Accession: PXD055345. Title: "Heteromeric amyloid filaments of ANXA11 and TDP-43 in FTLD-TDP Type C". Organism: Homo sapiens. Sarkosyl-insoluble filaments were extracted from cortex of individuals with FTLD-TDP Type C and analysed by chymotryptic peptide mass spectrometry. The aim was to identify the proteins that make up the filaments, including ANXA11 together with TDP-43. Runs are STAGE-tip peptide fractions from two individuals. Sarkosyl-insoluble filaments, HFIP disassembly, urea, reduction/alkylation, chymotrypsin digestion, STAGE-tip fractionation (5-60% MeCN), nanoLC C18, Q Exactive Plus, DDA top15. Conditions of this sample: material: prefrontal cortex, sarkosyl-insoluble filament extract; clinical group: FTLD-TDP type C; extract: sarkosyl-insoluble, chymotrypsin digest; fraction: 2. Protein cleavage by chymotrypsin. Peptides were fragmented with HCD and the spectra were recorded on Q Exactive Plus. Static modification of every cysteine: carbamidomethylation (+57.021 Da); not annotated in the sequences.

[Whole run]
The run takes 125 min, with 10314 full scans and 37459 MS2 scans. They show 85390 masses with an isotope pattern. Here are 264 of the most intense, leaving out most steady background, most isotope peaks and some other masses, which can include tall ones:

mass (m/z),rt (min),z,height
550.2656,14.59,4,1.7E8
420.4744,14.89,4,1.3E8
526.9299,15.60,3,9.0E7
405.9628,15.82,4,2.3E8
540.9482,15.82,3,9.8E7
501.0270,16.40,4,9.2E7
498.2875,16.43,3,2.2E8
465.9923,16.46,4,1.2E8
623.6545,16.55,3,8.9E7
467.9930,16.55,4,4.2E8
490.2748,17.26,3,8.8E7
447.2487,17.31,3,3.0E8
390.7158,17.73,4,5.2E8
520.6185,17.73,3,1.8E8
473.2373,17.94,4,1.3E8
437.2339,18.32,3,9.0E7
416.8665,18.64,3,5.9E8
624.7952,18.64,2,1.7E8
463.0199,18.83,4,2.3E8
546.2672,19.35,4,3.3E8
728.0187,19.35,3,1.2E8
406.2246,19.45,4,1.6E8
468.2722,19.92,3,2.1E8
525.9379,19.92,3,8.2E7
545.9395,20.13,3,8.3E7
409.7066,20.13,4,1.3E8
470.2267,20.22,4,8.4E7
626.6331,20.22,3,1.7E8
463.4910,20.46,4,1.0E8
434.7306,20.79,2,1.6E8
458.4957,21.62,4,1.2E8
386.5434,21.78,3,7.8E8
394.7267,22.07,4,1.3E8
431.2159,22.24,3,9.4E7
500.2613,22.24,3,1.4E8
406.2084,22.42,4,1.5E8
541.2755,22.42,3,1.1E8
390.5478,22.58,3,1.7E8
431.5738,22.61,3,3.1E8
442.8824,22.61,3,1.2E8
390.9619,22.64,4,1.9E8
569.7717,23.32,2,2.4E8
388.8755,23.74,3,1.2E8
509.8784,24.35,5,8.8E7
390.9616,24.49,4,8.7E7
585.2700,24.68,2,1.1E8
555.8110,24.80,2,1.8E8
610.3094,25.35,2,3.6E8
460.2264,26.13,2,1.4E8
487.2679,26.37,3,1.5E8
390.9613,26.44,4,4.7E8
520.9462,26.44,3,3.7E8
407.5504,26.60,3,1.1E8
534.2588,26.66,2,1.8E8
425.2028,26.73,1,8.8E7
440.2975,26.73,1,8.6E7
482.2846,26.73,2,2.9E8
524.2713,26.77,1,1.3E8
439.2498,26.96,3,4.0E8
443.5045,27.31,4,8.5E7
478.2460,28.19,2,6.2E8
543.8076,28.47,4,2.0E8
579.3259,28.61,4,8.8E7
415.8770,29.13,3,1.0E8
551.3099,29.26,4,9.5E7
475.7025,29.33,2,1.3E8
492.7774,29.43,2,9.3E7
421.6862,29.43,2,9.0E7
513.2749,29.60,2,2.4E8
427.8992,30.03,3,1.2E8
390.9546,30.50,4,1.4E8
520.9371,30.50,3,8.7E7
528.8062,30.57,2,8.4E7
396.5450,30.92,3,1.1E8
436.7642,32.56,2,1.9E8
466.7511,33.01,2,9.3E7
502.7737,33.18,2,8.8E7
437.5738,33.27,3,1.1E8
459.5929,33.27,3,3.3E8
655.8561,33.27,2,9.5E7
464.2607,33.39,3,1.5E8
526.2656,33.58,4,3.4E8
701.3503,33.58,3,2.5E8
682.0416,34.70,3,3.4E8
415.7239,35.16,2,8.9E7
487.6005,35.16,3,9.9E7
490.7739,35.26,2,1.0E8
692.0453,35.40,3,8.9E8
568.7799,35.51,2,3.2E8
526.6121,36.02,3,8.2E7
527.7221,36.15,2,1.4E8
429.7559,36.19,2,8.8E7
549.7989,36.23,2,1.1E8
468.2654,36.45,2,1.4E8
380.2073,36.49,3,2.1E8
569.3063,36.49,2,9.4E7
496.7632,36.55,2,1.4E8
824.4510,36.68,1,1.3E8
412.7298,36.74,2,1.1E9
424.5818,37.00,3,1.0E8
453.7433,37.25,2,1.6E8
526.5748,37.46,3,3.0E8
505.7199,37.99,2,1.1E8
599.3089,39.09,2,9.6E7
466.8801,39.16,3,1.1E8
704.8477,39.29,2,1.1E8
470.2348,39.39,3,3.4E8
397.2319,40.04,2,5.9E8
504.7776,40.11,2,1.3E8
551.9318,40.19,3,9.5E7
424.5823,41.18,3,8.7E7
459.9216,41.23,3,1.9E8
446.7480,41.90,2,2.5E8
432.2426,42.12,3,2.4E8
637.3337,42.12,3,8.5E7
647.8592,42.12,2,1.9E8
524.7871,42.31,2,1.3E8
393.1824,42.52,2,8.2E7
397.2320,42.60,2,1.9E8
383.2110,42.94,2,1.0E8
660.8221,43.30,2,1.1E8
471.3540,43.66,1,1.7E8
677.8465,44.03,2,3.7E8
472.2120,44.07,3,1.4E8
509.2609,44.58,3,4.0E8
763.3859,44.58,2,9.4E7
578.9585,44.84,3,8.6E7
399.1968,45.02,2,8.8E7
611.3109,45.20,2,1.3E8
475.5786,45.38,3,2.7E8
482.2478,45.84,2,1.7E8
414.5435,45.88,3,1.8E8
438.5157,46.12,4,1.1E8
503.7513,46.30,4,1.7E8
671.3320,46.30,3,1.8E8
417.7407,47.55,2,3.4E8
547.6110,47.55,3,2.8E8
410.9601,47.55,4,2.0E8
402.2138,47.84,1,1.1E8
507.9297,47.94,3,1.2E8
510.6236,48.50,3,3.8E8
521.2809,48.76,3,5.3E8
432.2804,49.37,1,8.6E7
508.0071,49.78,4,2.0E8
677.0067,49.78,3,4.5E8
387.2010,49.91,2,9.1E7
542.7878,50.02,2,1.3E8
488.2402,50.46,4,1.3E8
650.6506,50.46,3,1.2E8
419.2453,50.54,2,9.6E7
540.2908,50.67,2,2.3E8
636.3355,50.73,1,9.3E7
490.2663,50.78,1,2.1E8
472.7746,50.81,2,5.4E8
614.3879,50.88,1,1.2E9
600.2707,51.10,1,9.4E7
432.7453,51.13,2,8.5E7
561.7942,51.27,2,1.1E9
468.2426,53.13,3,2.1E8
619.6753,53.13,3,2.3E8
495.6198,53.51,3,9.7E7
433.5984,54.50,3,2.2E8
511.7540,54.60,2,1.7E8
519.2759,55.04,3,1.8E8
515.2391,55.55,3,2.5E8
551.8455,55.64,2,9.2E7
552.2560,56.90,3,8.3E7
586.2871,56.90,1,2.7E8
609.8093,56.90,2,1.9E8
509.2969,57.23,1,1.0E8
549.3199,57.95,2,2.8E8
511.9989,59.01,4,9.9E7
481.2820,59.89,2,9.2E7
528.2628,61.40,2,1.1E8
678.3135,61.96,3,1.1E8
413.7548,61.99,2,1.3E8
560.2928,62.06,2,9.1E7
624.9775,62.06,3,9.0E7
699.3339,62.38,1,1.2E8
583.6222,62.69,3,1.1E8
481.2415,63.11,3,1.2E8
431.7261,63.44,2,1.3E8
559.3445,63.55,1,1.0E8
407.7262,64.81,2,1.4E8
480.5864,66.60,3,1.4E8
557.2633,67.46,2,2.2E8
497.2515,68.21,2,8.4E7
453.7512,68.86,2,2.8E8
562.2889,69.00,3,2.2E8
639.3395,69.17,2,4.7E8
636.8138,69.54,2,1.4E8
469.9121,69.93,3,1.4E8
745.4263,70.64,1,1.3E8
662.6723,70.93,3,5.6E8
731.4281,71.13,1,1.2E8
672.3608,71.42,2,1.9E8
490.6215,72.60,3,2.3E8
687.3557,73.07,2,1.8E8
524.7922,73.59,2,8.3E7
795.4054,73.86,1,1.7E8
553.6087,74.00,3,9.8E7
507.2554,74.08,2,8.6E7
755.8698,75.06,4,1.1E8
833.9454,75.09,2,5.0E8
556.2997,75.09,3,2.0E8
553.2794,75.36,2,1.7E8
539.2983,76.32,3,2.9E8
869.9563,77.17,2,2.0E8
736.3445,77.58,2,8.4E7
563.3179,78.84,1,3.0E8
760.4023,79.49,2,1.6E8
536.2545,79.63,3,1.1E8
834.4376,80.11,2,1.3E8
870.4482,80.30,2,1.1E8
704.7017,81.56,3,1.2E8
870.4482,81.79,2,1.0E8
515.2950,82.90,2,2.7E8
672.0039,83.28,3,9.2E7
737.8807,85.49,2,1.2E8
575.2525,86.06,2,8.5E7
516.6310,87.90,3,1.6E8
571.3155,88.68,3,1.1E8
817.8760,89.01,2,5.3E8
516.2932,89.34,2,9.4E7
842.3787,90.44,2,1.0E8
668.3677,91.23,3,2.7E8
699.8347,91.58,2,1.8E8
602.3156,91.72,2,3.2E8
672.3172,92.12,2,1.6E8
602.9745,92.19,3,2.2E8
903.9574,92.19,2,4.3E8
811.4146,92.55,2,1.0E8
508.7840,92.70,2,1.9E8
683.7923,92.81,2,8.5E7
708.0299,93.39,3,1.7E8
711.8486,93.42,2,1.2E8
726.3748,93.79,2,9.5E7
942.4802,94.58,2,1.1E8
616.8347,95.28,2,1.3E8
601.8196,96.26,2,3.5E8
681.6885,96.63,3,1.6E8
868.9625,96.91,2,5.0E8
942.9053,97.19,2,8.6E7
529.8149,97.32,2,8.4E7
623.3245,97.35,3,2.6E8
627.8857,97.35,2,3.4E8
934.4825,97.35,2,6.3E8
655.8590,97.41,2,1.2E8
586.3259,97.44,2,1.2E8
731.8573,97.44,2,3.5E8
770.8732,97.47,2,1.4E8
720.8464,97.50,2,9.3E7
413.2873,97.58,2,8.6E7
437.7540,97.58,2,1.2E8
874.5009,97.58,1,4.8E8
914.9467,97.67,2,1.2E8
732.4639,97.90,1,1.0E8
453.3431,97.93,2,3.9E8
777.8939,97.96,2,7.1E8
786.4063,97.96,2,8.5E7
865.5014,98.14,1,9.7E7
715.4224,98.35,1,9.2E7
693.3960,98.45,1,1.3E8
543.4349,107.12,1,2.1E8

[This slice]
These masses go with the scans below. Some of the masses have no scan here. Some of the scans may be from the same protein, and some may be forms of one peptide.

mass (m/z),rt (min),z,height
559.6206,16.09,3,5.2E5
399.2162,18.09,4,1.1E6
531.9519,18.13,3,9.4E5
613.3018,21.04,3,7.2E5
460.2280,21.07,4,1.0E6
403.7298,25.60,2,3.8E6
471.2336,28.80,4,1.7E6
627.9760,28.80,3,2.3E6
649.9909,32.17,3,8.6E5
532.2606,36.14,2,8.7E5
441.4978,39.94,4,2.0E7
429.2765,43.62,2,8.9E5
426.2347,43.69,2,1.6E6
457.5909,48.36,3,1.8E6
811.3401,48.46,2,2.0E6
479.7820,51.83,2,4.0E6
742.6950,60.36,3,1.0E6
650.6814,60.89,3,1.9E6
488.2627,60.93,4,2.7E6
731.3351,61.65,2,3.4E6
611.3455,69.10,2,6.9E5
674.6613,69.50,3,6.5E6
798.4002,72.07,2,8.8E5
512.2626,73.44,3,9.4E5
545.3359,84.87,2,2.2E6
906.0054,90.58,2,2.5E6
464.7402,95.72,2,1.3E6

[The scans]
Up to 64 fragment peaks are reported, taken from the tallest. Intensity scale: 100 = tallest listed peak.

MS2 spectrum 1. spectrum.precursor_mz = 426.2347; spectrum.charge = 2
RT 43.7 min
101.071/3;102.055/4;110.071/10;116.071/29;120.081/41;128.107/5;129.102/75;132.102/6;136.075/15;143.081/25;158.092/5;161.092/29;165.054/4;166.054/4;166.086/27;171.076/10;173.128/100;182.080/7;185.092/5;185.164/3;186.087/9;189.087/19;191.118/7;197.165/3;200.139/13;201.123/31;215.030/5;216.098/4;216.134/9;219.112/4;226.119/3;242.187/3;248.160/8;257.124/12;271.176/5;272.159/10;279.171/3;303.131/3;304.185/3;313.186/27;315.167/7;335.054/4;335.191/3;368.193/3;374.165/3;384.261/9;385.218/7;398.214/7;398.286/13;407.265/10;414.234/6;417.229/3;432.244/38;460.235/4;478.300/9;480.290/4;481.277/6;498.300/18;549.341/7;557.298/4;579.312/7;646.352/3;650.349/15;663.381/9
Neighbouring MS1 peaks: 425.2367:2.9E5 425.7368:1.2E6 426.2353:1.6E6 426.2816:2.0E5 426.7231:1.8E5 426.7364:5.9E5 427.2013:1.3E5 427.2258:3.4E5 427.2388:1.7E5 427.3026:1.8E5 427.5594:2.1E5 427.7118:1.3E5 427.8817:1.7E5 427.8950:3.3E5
Peak assignments: 120.081 imm F; 161.092 a2; 166.086 y1; 171.076 b2-18; 189.087 b2; 257.124 int(NAA); 271.176 int(AAK); 279.171 y2; 303.131 b3; 374.165 b4; 384.261 int(AAKI); 385.218 int(NAAK); 407.265 y3; 417.229 p-18^2; 478.300 y4; 549.341 y5; 646.352 y6-17; 663.381 y6
Rank 1: STNAAKIF 0.99
Protein: Dihydropyrimidinase-related protein 1 (CRMP1, Q14194) (or a close relative)

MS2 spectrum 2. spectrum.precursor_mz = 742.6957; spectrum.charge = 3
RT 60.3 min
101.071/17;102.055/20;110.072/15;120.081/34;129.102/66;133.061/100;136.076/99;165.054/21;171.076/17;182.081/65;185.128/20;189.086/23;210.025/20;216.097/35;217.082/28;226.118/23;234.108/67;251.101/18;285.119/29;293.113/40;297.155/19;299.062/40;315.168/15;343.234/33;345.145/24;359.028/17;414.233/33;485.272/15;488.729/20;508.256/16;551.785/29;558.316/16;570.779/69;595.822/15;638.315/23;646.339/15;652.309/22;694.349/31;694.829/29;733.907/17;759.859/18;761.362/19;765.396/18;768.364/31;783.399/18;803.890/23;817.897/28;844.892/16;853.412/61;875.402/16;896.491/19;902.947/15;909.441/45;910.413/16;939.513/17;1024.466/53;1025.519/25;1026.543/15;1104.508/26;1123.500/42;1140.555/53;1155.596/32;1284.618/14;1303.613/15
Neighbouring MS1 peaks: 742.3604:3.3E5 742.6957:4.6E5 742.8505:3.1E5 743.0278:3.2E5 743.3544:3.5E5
Peak assignments: 101.071 imm Q; 102.055 imm E; 120.081 imm F; 133.061 y1; 216.097 y2-18; 217.082 y2-17; 226.118 b2-18; 234.108 y2; 297.155 b3-18; 315.168 b3; 414.233 b4; 485.272 b5; 694.829 b13^2; 768.364 b14^2; 817.897 b15^2; 844.892 b16-17^2; 853.412 b16^2; 902.947 b17^2
Rank 1: DKAVATGKMDENQFVAVTSTN 0.99
Protein: Dihydropyrimidinase-related protein 1 (CRMP1, Q14194) (or a close relative)

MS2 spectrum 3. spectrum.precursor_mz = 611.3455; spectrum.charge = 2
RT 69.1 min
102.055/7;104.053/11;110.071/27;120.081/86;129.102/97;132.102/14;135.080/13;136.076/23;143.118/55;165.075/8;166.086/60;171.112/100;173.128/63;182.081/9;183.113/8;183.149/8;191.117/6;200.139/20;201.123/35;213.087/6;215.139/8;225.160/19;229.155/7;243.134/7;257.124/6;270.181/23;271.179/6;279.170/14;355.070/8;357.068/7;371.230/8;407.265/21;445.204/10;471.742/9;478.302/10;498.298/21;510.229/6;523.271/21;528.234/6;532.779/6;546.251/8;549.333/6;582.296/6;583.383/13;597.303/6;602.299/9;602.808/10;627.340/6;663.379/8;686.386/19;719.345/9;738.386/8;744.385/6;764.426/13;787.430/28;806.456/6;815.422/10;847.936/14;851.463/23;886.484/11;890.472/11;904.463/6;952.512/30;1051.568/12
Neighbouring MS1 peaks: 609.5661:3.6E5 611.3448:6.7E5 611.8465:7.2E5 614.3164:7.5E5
Relative to scan 1, this peptide measures about 370.22 Da heavier. Shared peaks include that scan's y1, y2, y3, y4, y5 and y6. Shifted by that mass: scan 1's b4 to 744.385 (b8 here).
Peak assignments: 120.081 imm F; 143.118 a2; 166.086 y1; 171.112 b2; 173.128 int(VT-28); 183.113 int(VT-18); 200.139 int(AK); 201.123 int(VT); 257.124 int(NAA); 270.181 b3; 279.170 y2; 371.230 b4; 407.265 y3; 478.302 y4; 549.333 y5; 663.379 y6; 744.385 b8; 764.426 y7; 787.430 a9; 815.422 b9; 851.463 y8; 952.512 y9; 1051.568 y10
Rank 1: VAVTSTNAAKIF 0.99
Protein: Dihydropyrimidinase-related protein 1 (CRMP1, Q14194) (or a close relative)

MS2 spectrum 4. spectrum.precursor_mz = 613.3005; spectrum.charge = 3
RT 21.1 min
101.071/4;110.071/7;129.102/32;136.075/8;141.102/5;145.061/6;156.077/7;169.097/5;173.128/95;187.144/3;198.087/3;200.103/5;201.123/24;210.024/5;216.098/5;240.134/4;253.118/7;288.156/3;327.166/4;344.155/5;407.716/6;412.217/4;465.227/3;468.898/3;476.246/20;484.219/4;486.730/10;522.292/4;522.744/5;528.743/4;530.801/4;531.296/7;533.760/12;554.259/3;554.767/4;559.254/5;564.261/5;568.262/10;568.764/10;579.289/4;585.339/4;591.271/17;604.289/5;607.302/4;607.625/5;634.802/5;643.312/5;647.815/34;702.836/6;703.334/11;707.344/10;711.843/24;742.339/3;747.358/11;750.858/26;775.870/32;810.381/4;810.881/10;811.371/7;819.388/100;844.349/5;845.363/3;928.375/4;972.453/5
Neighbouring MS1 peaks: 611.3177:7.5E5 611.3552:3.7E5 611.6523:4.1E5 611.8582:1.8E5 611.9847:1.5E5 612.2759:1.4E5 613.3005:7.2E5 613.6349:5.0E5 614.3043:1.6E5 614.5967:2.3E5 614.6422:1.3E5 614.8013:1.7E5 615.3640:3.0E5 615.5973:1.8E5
Peak assignments: 101.071 imm Q; 110.071 imm H; 145.061 int(SG); 156.077 y1; 173.128 a2; 198.087 int(SGA-18); 200.103 int(AQ); 201.123 b2; 216.098 int(SGA); 288.156 b3; 327.166 b4-18; 344.155 int(SGAQ); 476.246 y8^2; 533.760 y9^2; 591.271 y10^2; 607.302 p-18^3; 607.625 p-17^3; 647.815 y11^2; 702.836 y12-18^2; 703.334 y12-17^2; 711.843 y12^2; 747.358 y13^2; 775.870 y14^2; 810.381 y15-18^2; 810.881 y15-17^2; 819.388 y15^2
Rank 1: SLSGAQIDDNNPRRTGH 0.99
Protein: Dihydropyrimidinase-related protein 1 (CRMP1, Q14194)

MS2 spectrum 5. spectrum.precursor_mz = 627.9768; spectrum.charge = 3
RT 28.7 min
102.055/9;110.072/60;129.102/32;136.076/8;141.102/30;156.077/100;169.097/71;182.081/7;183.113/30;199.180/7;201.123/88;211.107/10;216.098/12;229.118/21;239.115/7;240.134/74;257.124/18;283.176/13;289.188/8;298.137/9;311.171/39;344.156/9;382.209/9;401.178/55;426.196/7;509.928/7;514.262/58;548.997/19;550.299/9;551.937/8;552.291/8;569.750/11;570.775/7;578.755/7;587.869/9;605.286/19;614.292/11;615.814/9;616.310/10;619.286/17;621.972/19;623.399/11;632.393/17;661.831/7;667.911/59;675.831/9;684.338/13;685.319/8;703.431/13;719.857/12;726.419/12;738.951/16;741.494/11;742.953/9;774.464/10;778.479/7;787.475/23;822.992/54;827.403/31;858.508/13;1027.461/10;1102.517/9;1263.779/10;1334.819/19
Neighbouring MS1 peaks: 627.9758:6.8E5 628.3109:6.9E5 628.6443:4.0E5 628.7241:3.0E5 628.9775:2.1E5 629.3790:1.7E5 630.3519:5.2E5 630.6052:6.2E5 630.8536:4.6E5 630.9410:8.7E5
Peak assignments: 102.055 a1; 110.072 imm H; 156.077 y1; 201.123 a2; 211.107 b2-18; 216.098 int(SQ); 229.118 b2; 239.115 y2-18; 257.124 y2; 298.137 b3-18; 344.156 y3; 401.178 y4; 426.196 b4-18; 514.262 y5; 551.937 y15^3; 569.750 b10-18^2; 578.755 b10^2; 615.814 y11^2; 619.286 b11-18^2; 621.972 p-18^3; 675.831 b12-18^2; 684.338 y12^2; 719.857 y13^2; 726.419 y7; 827.403 y15^2; 1027.461 b9; 1102.517 y10
Rank 1: EVSQAHKSCEVIIGSTH 0.99
Protein: Syntaxin-binding protein 3 (STXBP3, O00186)

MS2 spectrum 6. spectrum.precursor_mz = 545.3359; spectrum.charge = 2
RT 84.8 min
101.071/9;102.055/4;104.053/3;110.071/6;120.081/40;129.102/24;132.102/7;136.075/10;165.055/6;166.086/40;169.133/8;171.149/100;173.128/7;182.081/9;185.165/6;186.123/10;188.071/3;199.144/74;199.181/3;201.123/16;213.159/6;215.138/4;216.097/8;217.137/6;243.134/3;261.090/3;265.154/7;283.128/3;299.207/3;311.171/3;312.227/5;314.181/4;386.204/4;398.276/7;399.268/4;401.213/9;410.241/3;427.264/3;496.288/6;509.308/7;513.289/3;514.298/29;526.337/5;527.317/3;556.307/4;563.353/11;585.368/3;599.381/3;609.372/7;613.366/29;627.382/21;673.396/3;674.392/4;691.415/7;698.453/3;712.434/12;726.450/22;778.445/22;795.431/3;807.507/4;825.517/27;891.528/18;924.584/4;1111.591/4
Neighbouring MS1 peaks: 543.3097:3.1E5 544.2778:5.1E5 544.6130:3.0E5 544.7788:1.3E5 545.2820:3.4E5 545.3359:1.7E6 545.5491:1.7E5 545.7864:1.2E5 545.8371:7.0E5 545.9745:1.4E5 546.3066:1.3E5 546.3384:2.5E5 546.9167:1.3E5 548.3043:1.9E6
Peak assignments: 101.071 imm Q; 120.081 imm F; 166.086 y1; 171.149 a2; 173.128 int(IS-28); 185.165 int(VI-28); 186.123 int(GK); 199.144 b2; 201.123 int(IS); 213.159 int(VI); 216.097 int(SQ); 265.154 y2; 299.207 int(GKI); 312.227 b3; 314.181 int(QGK); 386.204 int(ISQG); 398.276 int(GKIV); 401.213 int(SQGK); 427.264 int(QGKI); 509.308 b5-18; 527.317 b5; 563.353 y5; 674.392 y6-17; 691.415 y6; 712.434 b7; 778.445 y7; 807.507 b8-18; 825.517 b8; 891.528 y8; 924.584 b9
Rank 1: VVISQGKIVF 0.99
Protein: Dihydropyrimidinase-related protein 1 (CRMP1, Q14194)

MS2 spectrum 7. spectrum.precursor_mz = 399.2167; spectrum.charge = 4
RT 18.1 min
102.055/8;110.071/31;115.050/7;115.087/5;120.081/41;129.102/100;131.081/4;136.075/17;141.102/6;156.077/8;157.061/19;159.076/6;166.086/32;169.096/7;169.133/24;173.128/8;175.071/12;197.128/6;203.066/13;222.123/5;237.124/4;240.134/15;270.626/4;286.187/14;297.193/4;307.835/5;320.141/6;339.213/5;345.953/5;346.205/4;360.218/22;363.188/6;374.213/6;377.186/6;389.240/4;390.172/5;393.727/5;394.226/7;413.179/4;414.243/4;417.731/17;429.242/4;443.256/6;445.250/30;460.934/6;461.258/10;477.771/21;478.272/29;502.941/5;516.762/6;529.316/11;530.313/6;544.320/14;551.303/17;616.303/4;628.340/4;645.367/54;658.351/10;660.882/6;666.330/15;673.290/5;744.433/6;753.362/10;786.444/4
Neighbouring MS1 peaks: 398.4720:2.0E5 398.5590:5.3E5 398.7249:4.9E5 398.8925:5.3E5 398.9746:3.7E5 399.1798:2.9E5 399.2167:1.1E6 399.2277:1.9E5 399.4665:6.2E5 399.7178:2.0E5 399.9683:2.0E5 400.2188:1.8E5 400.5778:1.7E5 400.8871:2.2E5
Peak assignments: 110.071 imm H; 175.071 a2; 203.066 b2; 374.213 y3; 377.186 b7^2; 414.243 int(ASVR); 445.250 y4; 502.941 y14^3; 516.762 b10-18^2; 544.320 y5; 616.303 b6; 628.340 y6-17; 645.367 y6; 660.882 y12^2; 744.433 y7; 753.362 b7
Rank 1: SDASVRHPVTVARAQ 0.99
Protein: Versican core protein (VCAN, P13611)

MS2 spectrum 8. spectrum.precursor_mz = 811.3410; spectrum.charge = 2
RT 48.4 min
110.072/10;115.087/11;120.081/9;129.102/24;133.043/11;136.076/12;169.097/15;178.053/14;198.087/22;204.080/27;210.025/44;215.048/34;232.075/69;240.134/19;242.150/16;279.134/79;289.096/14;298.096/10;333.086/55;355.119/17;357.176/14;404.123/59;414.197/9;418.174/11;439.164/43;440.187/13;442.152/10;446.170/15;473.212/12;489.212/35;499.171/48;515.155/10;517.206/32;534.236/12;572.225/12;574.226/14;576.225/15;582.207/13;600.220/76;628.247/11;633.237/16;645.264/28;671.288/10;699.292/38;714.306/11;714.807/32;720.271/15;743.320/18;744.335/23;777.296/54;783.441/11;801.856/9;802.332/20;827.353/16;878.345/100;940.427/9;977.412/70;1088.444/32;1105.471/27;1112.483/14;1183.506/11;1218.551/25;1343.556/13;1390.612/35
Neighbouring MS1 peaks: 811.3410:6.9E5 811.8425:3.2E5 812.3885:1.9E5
Peak assignments: 110.072 imm H; 133.043 imm C(cam); 136.076 imm Y; 204.080 a2; 232.075 b2; 242.150 int(LQ); 279.134 y2; 289.096 b3; 298.096 int(HC); 333.086 int(CGD); 355.119 int(GHC); 357.176 int(DLQ); 404.123 b4; 414.197 int(GDLQ); 439.164 y3; 442.152 int(SGHC); 446.170 int(CGDL); 489.212 y9^2; 517.206 b5; 576.225 y4; 628.247 b6-17; 633.237 y5; 645.264 b6; 720.271 y6; 744.335 b7; 777.296 y7; 802.332 p-18^2; 878.345 y8; 977.412 y9; 1088.444 y10-17; 1105.471 y10; 1183.506 b12; 1218.551 y11; 1343.556 b13; 1390.612 y13
Rank 1: ACGDLQVTGSGHCPY 0.99
Protein: Dihydropyrimidinase-related protein 1 (CRMP1, Q14194)

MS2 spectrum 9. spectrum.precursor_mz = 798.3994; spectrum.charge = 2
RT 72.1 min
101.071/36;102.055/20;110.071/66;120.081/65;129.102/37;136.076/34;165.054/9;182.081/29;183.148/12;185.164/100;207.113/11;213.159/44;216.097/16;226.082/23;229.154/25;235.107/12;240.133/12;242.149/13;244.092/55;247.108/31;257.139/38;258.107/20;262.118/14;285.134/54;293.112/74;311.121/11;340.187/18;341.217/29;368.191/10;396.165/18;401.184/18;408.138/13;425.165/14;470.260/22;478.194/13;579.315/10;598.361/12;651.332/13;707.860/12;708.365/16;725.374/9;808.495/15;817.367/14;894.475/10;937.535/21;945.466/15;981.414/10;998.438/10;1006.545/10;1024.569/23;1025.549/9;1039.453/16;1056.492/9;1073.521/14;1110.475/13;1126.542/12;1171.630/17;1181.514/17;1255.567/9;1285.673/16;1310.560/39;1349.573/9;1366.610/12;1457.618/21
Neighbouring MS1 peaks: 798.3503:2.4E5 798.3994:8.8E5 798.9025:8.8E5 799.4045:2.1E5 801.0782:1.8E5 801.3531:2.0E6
Peak assignments: 101.071 imm Q; 102.055 imm E; 120.081 imm F; 136.076 imm Y; 182.081 y1; 185.164 a2; 207.113 int(SF-28); 213.159 b2; 216.097 int(NE-28); 226.082 int(NE-18); 235.107 int(SF); 242.149 int(LQ); 244.092 int(NE); 258.107 int(QE); 262.118 int(FN); 293.112 y2-18; 311.121 y2; 340.187 int(PIE); 341.217 b3; 408.138 y3-17; 425.165 y3; 470.260 b4; 478.194 int(ESFN); 598.361 b5; 707.860 b12^2; 708.365 b12^2 iso1; 808.495 b7; 937.535 b8; 981.414 y8-17; 998.438 y8; 1006.545 b9-18; 1024.569 b9; 1126.542 y9; 1171.630 b10; 1255.567 y10; 1285.673 b11; 1366.610 y11-17
Rank 1: VLQEKPIESFNEY 0.99
Protein: Triacylglycerol hydrolase DDHD2 (DDHD2, O94830) (or a close relative)

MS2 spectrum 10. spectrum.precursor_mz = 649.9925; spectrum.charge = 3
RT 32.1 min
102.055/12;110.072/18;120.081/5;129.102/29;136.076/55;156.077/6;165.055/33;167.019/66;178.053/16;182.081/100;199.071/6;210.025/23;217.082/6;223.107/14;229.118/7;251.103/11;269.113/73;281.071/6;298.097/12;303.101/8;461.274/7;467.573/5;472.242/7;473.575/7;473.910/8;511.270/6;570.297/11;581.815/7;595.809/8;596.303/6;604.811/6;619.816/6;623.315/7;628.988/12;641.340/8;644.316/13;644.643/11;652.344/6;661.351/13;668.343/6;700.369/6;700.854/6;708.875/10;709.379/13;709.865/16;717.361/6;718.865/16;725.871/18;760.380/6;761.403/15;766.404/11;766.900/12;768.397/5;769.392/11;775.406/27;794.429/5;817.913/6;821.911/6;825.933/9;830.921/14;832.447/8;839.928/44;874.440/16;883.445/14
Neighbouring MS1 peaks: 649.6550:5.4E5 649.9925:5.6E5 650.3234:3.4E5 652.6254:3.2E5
Peak assignments: 102.055 imm E; 110.072 imm H; 136.076 imm Y; 182.081 y1; 199.071 int(ES-18); 217.082 int(ES); 229.118 b2; 251.103 y2-18; 269.113 y2; 570.297 b5; 668.343 b12^2; 709.865 b13-18^2; 718.865 b13^2; 766.404 b14-18^2; 766.900 b14-17^2; 768.397 b7; 775.406 b14^2; 830.921 b15-18^2; 839.928 b15^2; 874.440 b16-18^2; 883.445 b16^2
Rank 1: LDARNPTKQHSSTLESY selected as M+1 0.99
Protein: Rho guanine nucleotide exchange factor TIAM2 (TIAM2, Q8IVF5)

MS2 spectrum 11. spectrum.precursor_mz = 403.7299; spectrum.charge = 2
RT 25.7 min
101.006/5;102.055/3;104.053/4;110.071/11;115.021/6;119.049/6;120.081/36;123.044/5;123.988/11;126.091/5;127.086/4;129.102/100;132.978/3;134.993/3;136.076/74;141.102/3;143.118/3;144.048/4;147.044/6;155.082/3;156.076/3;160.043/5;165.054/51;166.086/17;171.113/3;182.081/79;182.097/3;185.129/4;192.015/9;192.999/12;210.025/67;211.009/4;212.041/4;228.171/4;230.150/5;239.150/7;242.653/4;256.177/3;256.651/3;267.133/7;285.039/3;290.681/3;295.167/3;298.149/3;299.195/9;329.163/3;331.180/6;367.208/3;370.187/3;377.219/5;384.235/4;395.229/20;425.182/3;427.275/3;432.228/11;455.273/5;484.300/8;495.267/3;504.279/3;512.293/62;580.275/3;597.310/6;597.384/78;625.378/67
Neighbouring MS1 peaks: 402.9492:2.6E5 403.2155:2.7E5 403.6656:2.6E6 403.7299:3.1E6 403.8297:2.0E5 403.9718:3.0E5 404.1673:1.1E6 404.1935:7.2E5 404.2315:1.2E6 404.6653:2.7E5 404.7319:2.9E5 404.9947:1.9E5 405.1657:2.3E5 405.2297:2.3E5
Peak assignments: 136.076 imm Y; 182.081 y1; 239.150 b2-17; 256.177 b2; 256.651 b5^2; 295.167 y2; 367.208 b3-17; 384.235 b3; 427.275 a4; 455.273 b4; 484.300 a5; 495.267 b5-17; 512.293 b5; 597.384 a6; 625.378 b6
Rank 1: VRQAGLY 0.95
Protein: Very-long-chain (3R)-3-hydroxyacyl-CoA dehydratase 2 (HACD2, Q6Y1H2)

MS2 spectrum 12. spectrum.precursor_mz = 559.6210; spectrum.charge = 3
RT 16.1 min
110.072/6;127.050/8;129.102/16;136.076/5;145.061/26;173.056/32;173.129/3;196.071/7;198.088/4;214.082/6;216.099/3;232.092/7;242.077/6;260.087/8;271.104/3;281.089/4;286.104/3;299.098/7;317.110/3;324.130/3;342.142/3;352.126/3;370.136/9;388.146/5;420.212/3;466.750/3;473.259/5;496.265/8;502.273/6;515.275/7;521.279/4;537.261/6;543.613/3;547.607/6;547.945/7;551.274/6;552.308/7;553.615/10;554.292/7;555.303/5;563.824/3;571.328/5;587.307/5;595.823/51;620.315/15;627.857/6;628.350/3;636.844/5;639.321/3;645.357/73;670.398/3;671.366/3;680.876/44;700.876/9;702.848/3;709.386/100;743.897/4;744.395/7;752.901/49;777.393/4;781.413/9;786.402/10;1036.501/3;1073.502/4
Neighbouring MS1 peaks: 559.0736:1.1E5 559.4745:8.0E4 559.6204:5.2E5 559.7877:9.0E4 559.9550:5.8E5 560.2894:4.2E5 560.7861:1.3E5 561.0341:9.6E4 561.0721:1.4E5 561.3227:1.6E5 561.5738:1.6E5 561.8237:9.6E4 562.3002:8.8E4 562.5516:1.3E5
Peak assignments: 136.076 imm Y; 145.061 a2; 173.056 b2; 198.088 int(SGA-18); 216.099 int(SGA); 232.092 a3; 242.077 b3-18; 260.087 b3; 299.098 b4-18; 317.110 b4; 370.136 b5-18; 388.146 b5; 473.259 y13^3; 502.273 y14^3; 521.279 y15^3; 552.308 y9^2; 553.615 p-18^3; 587.307 y10-17^2; 595.823 y10^2; 620.315 y5; 636.844 y11-17^2; 645.357 y11^2; 680.876 y12^2; 700.876 y13-17^2; 709.386 y13^2; 743.897 y14-18^2; 744.395 y14-17^2; 752.901 y14^2; 781.413 y15^2
Rank 1: N[Deamidated]GSGAVSARQKPRANY 0.99
Protein: Syntaxin-binding protein 3 (STXBP3, O00186)

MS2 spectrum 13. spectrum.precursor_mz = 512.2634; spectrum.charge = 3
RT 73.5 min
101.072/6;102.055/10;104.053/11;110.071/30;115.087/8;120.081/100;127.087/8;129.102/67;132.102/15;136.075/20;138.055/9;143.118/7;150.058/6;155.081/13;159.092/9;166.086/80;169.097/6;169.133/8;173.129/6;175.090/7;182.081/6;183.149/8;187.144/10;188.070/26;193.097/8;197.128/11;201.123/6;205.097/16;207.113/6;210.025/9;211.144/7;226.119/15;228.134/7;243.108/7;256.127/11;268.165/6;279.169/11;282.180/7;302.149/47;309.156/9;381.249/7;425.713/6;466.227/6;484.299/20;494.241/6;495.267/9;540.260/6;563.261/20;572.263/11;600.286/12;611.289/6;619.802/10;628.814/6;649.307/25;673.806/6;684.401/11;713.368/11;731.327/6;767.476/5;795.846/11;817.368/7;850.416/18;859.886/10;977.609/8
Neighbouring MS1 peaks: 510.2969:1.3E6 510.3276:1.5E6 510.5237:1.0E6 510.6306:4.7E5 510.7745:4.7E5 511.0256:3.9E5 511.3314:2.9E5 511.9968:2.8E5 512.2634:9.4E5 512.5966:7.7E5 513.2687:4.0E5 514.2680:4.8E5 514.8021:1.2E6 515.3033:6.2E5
Peak assignments: 101.072 imm Q; 102.055 imm E; 120.081 imm F; 129.102 b2^2; 166.086 y1; 279.169 y2; 563.261 b10-18^2; 572.263 b10^2; 619.802 b11-18^2; 628.814 b11^2; 817.368 b7
Rank 1: KKDSEDNPQTLLF 0.90
Protein: Nucleolar RNA helicase 2 (DDX21, Q9NR30)

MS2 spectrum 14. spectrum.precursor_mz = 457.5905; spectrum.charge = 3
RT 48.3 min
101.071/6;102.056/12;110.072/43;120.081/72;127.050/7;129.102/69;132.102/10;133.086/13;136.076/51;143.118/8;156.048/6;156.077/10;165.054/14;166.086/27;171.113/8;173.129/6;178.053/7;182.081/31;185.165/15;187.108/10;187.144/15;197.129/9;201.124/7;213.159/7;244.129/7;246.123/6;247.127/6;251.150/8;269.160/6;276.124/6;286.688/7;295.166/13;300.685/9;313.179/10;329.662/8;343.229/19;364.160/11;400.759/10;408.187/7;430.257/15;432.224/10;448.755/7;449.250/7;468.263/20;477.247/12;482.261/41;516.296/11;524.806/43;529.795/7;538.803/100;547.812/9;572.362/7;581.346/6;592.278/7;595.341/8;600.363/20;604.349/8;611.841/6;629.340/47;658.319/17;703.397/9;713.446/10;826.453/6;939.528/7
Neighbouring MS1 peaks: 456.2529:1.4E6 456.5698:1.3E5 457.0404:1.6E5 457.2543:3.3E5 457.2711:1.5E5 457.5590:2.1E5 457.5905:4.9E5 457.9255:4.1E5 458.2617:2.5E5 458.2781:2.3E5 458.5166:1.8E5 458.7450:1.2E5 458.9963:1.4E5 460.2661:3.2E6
Peak assignments: 102.056 imm E; 110.072 imm H; 120.081 imm F; 136.076 imm Y; 182.081 y1; 251.150 int(HL); 295.166 y2; 329.662 y5^2; 364.160 int(PEH); 432.224 y3; 477.247 int(PEHL); 529.795 b9-18^2; 538.803 b9^2; 595.341 b10^2; 600.363 int(PRKAF); 629.340 y10^2; 658.319 y5; 713.446 b6
Rank 1: IPRKAFPEHLY 0.99
Protein: Dihydropyrimidinase-related protein 1 (CRMP1, Q14194)

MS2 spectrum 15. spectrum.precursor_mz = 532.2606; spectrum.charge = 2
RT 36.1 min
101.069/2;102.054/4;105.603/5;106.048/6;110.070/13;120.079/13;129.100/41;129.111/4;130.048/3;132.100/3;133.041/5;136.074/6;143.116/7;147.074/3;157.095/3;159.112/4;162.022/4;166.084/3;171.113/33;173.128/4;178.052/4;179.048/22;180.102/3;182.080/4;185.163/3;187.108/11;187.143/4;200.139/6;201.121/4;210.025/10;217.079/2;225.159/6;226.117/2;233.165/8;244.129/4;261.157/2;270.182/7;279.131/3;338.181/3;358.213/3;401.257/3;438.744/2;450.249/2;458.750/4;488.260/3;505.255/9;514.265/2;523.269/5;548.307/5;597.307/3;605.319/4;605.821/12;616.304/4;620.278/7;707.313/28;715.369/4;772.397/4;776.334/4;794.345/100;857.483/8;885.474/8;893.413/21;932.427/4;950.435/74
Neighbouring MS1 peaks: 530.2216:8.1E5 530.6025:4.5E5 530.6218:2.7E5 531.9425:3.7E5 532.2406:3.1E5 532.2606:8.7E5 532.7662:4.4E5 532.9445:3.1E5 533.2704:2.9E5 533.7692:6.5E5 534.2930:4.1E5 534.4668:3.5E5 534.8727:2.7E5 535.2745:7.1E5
Peak assignments: 143.116 a2; 157.095 int(GV); 159.112 int(VS-28); 171.113 b2; 179.048 y1; 187.108 int(VS); 226.117 int(GVS-18); 244.129 int(GVS); 270.182 b3; 505.255 y4; 620.278 y5; 707.313 y6; 715.369 b7; 772.397 b8; 776.334 y7-18; 794.345 y7; 857.483 a9; 885.474 b9; 893.413 y8; 932.427 y9-18; 950.435 y9
Rank 1: IGVSSDRGLC 0.90
Protein: ATP synthase F(1) complex subunit gamma, mitochondrial (ATP5F1C, P36542)

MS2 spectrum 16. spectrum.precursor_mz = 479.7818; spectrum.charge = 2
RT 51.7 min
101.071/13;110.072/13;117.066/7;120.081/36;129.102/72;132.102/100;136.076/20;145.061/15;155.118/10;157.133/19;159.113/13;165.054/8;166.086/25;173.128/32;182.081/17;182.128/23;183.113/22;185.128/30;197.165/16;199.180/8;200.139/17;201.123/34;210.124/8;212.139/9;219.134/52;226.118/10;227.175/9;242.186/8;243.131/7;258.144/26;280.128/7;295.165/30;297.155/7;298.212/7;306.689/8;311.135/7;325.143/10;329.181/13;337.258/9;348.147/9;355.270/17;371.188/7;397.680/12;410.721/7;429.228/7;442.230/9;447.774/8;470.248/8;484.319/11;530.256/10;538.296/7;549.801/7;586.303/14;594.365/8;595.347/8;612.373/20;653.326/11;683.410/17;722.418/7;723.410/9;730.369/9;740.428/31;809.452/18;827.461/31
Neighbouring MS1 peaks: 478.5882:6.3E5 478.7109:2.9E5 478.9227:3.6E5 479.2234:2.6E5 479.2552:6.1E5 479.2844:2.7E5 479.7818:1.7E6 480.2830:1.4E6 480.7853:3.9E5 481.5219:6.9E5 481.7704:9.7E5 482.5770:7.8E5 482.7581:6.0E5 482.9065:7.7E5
Peak assignments: 101.071 imm Q; 132.102 y1; 201.123 y2-18; 219.134 y2; 242.186 b2; 258.144 y3-18; 306.689 b5^2; 329.181 y4-18; 337.258 b3-18; 355.270 b3; 442.230 int(LEQA); 594.365 b5-18; 595.347 b5-17; 612.373 b5; 683.410 b6; 722.418 b7-18; 723.410 b7-17; 740.428 b7; 809.452 b8-18; 827.461 b8
Rank 1: KLLEQAGSL 0.99
Protein: Lambda-crystallin homolog (CRYL1, Q9Y2S2)

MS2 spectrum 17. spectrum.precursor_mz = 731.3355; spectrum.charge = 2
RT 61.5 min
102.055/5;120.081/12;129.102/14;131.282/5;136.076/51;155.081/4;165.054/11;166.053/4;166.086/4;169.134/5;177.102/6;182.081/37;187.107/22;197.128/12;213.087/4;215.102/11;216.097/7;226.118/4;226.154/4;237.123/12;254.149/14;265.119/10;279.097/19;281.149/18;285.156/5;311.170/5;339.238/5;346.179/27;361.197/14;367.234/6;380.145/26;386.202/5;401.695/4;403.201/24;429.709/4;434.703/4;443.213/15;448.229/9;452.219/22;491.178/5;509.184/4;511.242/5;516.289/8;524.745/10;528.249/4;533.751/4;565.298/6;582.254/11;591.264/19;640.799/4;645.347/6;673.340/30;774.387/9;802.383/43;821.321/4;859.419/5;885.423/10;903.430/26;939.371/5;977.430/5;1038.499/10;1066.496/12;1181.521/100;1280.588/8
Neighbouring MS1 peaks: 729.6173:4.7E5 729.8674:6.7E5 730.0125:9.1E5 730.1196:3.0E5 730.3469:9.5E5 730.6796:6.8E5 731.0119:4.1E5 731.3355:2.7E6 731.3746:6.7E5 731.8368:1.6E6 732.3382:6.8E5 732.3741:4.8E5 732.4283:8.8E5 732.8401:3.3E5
Peak assignments: 102.055 imm E; 120.081 imm F; 136.076 imm Y; 177.102 a2; 182.081 y1; 187.107 int(DV-28); 215.102 int(DV); 226.118 int(PQ); 237.123 int(TY-28); 265.119 int(TY); 279.097 int(YD); 281.149 y2; 361.197 b3; 380.145 int(TYD); 401.695 b7^2; 443.213 b8-18^2; 448.229 b4; 452.219 b8^2; 509.184 int(ETYD); 524.745 b9-18^2; 533.751 b9^2; 582.254 b10-18^2; 591.264 b10^2; 640.799 b11^2; 645.347 a6; 673.340 b6; 774.387 a7; 802.383 b7; 885.423 b8-18; 903.430 b8; 1038.499 a9; 1066.496 b9; 1181.521 b10; 1280.588 b11
Rank 1: GFRSPQETYDVY 0.99
Protein: Versican core protein (VCAN, P13611)

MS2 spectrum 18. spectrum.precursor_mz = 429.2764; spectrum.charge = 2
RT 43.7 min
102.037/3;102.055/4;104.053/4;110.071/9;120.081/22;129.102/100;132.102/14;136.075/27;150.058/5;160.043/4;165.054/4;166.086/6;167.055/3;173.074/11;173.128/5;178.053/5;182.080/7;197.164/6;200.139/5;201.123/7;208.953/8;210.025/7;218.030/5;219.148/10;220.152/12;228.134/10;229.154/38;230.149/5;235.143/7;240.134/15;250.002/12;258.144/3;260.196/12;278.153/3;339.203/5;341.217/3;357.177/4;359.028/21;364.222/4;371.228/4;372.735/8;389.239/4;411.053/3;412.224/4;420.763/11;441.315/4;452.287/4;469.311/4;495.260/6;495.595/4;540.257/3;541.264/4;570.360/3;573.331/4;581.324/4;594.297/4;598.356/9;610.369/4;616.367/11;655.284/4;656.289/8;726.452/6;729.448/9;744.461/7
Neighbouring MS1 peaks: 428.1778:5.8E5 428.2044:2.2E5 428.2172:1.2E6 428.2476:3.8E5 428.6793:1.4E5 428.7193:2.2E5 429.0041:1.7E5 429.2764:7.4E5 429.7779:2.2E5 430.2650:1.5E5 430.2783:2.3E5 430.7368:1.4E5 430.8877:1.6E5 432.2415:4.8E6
Peak assignments: 102.055 imm E; 132.102 y1; 260.196 y2; 339.203 b3-17; 371.228 y3-18; 389.239 y3; 420.763 p-17^2; 441.315 a4; 452.287 b4-17; 469.311 b4; 570.360 a5; 581.324 b5-17; 598.356 b5; 616.367 y5; 726.452 b6; 729.448 y6
Rank 1: KLNIEKL 0.98
Protein: Syntaxin-binding protein 3 (STXBP3, O00186)

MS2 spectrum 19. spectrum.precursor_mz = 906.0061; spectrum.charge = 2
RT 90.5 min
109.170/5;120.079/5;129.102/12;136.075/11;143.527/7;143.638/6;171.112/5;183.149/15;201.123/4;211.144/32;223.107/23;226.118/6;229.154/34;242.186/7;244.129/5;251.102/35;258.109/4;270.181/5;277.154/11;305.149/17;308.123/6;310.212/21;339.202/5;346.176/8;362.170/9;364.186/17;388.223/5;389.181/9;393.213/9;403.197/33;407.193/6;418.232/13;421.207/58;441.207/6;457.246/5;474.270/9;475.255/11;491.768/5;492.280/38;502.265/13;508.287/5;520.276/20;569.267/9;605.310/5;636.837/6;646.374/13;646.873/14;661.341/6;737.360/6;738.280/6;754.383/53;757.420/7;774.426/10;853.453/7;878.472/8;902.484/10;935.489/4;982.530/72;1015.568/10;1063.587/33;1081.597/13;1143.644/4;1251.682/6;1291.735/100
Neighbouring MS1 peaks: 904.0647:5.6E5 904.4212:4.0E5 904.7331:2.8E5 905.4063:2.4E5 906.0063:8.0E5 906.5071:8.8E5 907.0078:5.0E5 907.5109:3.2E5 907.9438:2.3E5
Peak assignments: 136.075 imm Y; 171.112 int(LG); 211.144 y2-18; 223.107 a2; 226.118 int(PQ); 229.154 y2; 251.102 b2; 270.181 int(LGV); 277.154 int(YL); 310.212 int(VPI); 346.176 b3-18; 364.186 b3; 393.213 a4; 403.197 b4-18; 421.207 b4; 441.207 int(PQSQ); 491.768 y9^2; 492.280 a5; 502.265 b5-18; 520.276 b5; 569.267 int(PQSQQ); 646.374 y12^2; 646.873 y12^2 iso1; 757.420 y7; 982.530 y9; 1063.587 y10-18; 1081.597 y10; 1251.682 b12-18; 1291.735 y12
Rank 1: SYLGVPIVPQSQQGKPL 0.99
Protein: Syntaxin-binding protein 3 (STXBP3, O00186)

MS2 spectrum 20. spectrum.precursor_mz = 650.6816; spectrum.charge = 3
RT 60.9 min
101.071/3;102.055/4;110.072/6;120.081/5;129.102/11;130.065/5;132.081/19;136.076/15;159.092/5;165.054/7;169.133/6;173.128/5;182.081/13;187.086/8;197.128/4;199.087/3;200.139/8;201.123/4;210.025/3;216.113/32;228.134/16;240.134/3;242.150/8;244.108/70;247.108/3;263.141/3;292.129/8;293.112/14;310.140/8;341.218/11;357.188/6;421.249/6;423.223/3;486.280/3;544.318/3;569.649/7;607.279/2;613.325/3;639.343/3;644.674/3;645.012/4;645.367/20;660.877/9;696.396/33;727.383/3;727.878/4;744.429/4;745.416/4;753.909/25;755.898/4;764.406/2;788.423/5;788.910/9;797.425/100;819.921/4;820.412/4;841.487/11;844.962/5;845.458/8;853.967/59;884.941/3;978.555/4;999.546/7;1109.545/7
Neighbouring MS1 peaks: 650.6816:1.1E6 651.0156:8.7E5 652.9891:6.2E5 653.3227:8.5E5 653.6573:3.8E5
Compared with scan 7, the neutral mass is about 356.19 Da heavier. Recurring here: scan 7's y5, y6, y7 and y12^2. Shifted by that mass: that scan's b7 to 1109.545 (b10 here).
Peak assignments: 101.071 imm Q; 110.072 imm H; 159.092 imm W; 169.133 int(PV-28); 173.128 int(LS-28); 197.128 int(PV); 201.123 int(LS); 216.113 a2; 244.108 b2; 357.188 b3; 421.249 y8^2; 544.318 y5; 569.649 y16^3; 644.674 p-18^3; 645.012 p-18^3 iso1; 645.367 y6; 660.877 y12^2; 696.396 y13^2; 744.429 y7; 753.909 y14^2; 788.423 y15-18^2; 788.910 b15^2; 797.425 y15^2; 841.487 y8; 844.962 y16-18^2; 845.458 y16-17^2; 853.967 y16^2; 978.555 y9; 1109.545 b10
Rank 1: GWLSDASVRHPVTVARAQ 0.99
Protein: Versican core protein (VCAN, P13611)

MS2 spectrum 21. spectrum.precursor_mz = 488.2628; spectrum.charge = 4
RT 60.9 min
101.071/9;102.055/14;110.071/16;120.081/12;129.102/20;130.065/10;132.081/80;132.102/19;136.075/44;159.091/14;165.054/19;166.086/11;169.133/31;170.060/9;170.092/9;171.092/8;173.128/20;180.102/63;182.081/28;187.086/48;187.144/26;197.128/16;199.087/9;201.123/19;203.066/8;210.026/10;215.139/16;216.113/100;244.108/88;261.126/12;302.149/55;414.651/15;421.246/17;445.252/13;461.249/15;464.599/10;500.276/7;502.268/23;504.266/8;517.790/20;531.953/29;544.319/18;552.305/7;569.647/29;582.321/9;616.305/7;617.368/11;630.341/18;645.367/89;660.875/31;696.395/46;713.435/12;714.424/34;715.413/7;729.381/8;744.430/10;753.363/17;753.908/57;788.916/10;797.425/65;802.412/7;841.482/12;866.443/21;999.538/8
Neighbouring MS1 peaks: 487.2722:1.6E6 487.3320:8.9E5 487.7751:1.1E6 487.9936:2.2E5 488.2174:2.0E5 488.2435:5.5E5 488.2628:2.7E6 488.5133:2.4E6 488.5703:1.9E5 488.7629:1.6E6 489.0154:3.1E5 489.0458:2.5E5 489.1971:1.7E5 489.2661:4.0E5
Same neutral mass as scan 20, in a different charge state and at about the same time. Shared peaks include that scan's y7, y8, y8^2, y12^2, y13^2, y14^2, y15^2 and y16^3.
Peak assignments: 101.071 imm Q; 110.071 imm H; 159.091 imm W; 169.133 int(PV-28); 173.128 int(LS-28); 197.128 int(PV); 201.123 int(LS); 203.066 int(SD); 216.113 a2; 244.108 b2; 421.246 y8^2; 445.252 y4; 464.599 y13^3; 531.953 y15^3; 544.319 y5; 569.647 y16^3; 645.367 y6; 660.875 y12^2; 696.395 y13^2; 744.430 y7; 753.908 y14^2; 788.916 b15^2; 797.425 y15^2; 841.482 y8
Rank 1: GWLSDASVRHPVTVARAQ 0.98
Protein: Versican core protein (VCAN, P13611)

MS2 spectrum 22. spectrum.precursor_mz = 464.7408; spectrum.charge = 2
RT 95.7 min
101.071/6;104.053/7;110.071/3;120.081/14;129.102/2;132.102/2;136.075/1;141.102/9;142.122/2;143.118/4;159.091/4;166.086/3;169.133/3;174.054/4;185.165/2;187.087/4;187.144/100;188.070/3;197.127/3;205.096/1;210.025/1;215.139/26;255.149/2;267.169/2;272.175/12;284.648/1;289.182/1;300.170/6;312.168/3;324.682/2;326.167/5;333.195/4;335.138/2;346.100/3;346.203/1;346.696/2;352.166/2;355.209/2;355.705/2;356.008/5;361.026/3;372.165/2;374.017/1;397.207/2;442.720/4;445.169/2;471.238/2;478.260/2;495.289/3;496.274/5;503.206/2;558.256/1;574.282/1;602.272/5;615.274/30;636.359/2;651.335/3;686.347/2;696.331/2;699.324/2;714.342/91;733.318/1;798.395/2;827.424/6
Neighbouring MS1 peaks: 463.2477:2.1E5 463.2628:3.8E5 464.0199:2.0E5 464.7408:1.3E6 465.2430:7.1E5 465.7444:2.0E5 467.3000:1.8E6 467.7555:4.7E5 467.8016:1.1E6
Peak assignments: 110.071 imm H; 132.102 y1; 187.144 a2; 197.127 b2-18; 215.139 b2; 558.256 y5; 615.274 y6; 696.331 y7-18; 714.342 y7
Rank 1: LTVGSDSHL 0.80
Protein: Olfactory receptor 10S1 (OR10S1, Q8NGN2), if the peptide is right

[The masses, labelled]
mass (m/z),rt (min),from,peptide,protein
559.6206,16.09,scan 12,N[Deamidated]GSGAVSARQKPRANY,STXBP3
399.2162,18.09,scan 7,SDASVRHPVTVARAQ,VCAN
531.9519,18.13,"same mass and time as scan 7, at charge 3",SDASVRHPVTVARAQ,VCAN
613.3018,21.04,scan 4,SLSGAQIDDNNPRRTGH,CRMP1
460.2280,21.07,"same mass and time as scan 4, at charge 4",SLSGAQIDDNNPRRTGH,CRMP1
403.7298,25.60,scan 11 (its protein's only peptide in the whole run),VRQAGLY,HACD2 (rests on one peptide)
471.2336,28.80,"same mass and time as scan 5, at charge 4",EVSQAHKSCEVIIGSTH,STXBP3
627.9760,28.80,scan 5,EVSQAHKSCEVIIGSTH,STXBP3
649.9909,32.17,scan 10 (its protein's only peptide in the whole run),LDARNPTKQHSSTLESY selected as M+1,TIAM2 (rests on one peptide)
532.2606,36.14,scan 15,IGVSSDRGLC,ATP5F1C
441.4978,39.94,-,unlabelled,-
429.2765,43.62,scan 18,KLNIEKL,STXBP3
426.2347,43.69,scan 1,STNAAKIF,CRMP1 (or a close relative)
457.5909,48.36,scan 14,IPRKAFPEHLY,CRMP1
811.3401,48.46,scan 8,ACGDLQVTGSGHCPY,CRMP1
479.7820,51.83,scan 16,KLLEQAGSL,CRYL1
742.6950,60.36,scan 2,DKAVATGKMDENQFVAVTSTN,CRMP1 (or a close relative)
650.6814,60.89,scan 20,GWLSDASVRHPVTVARAQ,VCAN
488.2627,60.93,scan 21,GWLSDASVRHPVTVARAQ,VCAN
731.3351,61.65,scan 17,GFRSPQETYDVY,VCAN
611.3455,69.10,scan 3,VAVTSTNAAKIF,CRMP1 (or a close relative)
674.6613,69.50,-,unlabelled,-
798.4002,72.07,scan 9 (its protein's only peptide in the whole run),VLQEKPIESFNEY,DDHD2 (or a close relative) (rests on one peptide)
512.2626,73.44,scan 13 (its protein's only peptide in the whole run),KKDSEDNPQTLLF,DDX21 (rests on one peptide)
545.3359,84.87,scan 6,VVISQGKIVF,CRMP1
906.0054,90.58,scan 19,SYLGVPIVPQSQQGKPL,STXBP3
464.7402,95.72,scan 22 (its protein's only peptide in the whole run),LTVGSDSHL (uncertain),"OR10S1, if the peptide is right (rests on one peptide)"

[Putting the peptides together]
- Scans 1, 2, 3, 4, 6, 8 and 14: 7 peptides of Dihydropyrimidinase-related protein 1 (CRMP1, Q14194). These scans cover residues 322-336, 367-392, 445-454, 469-479 and 540-556 of its 572 residues. 3 of the peptides could also come from a close relative.
- Scans 5, 12, 18 and 19: 4 peptides of Syntaxin-binding protein 3 (STXBP3, O00186). These scans cover residues 359-365, 443-459, 506-521 and 549-565 of its 592 residues.
- Scans 7, 17, 20 and 21: 3 peptides of Versican core protein (VCAN, P13611). These scans cover residues 231-242 and 297-314 of its 3396 residues.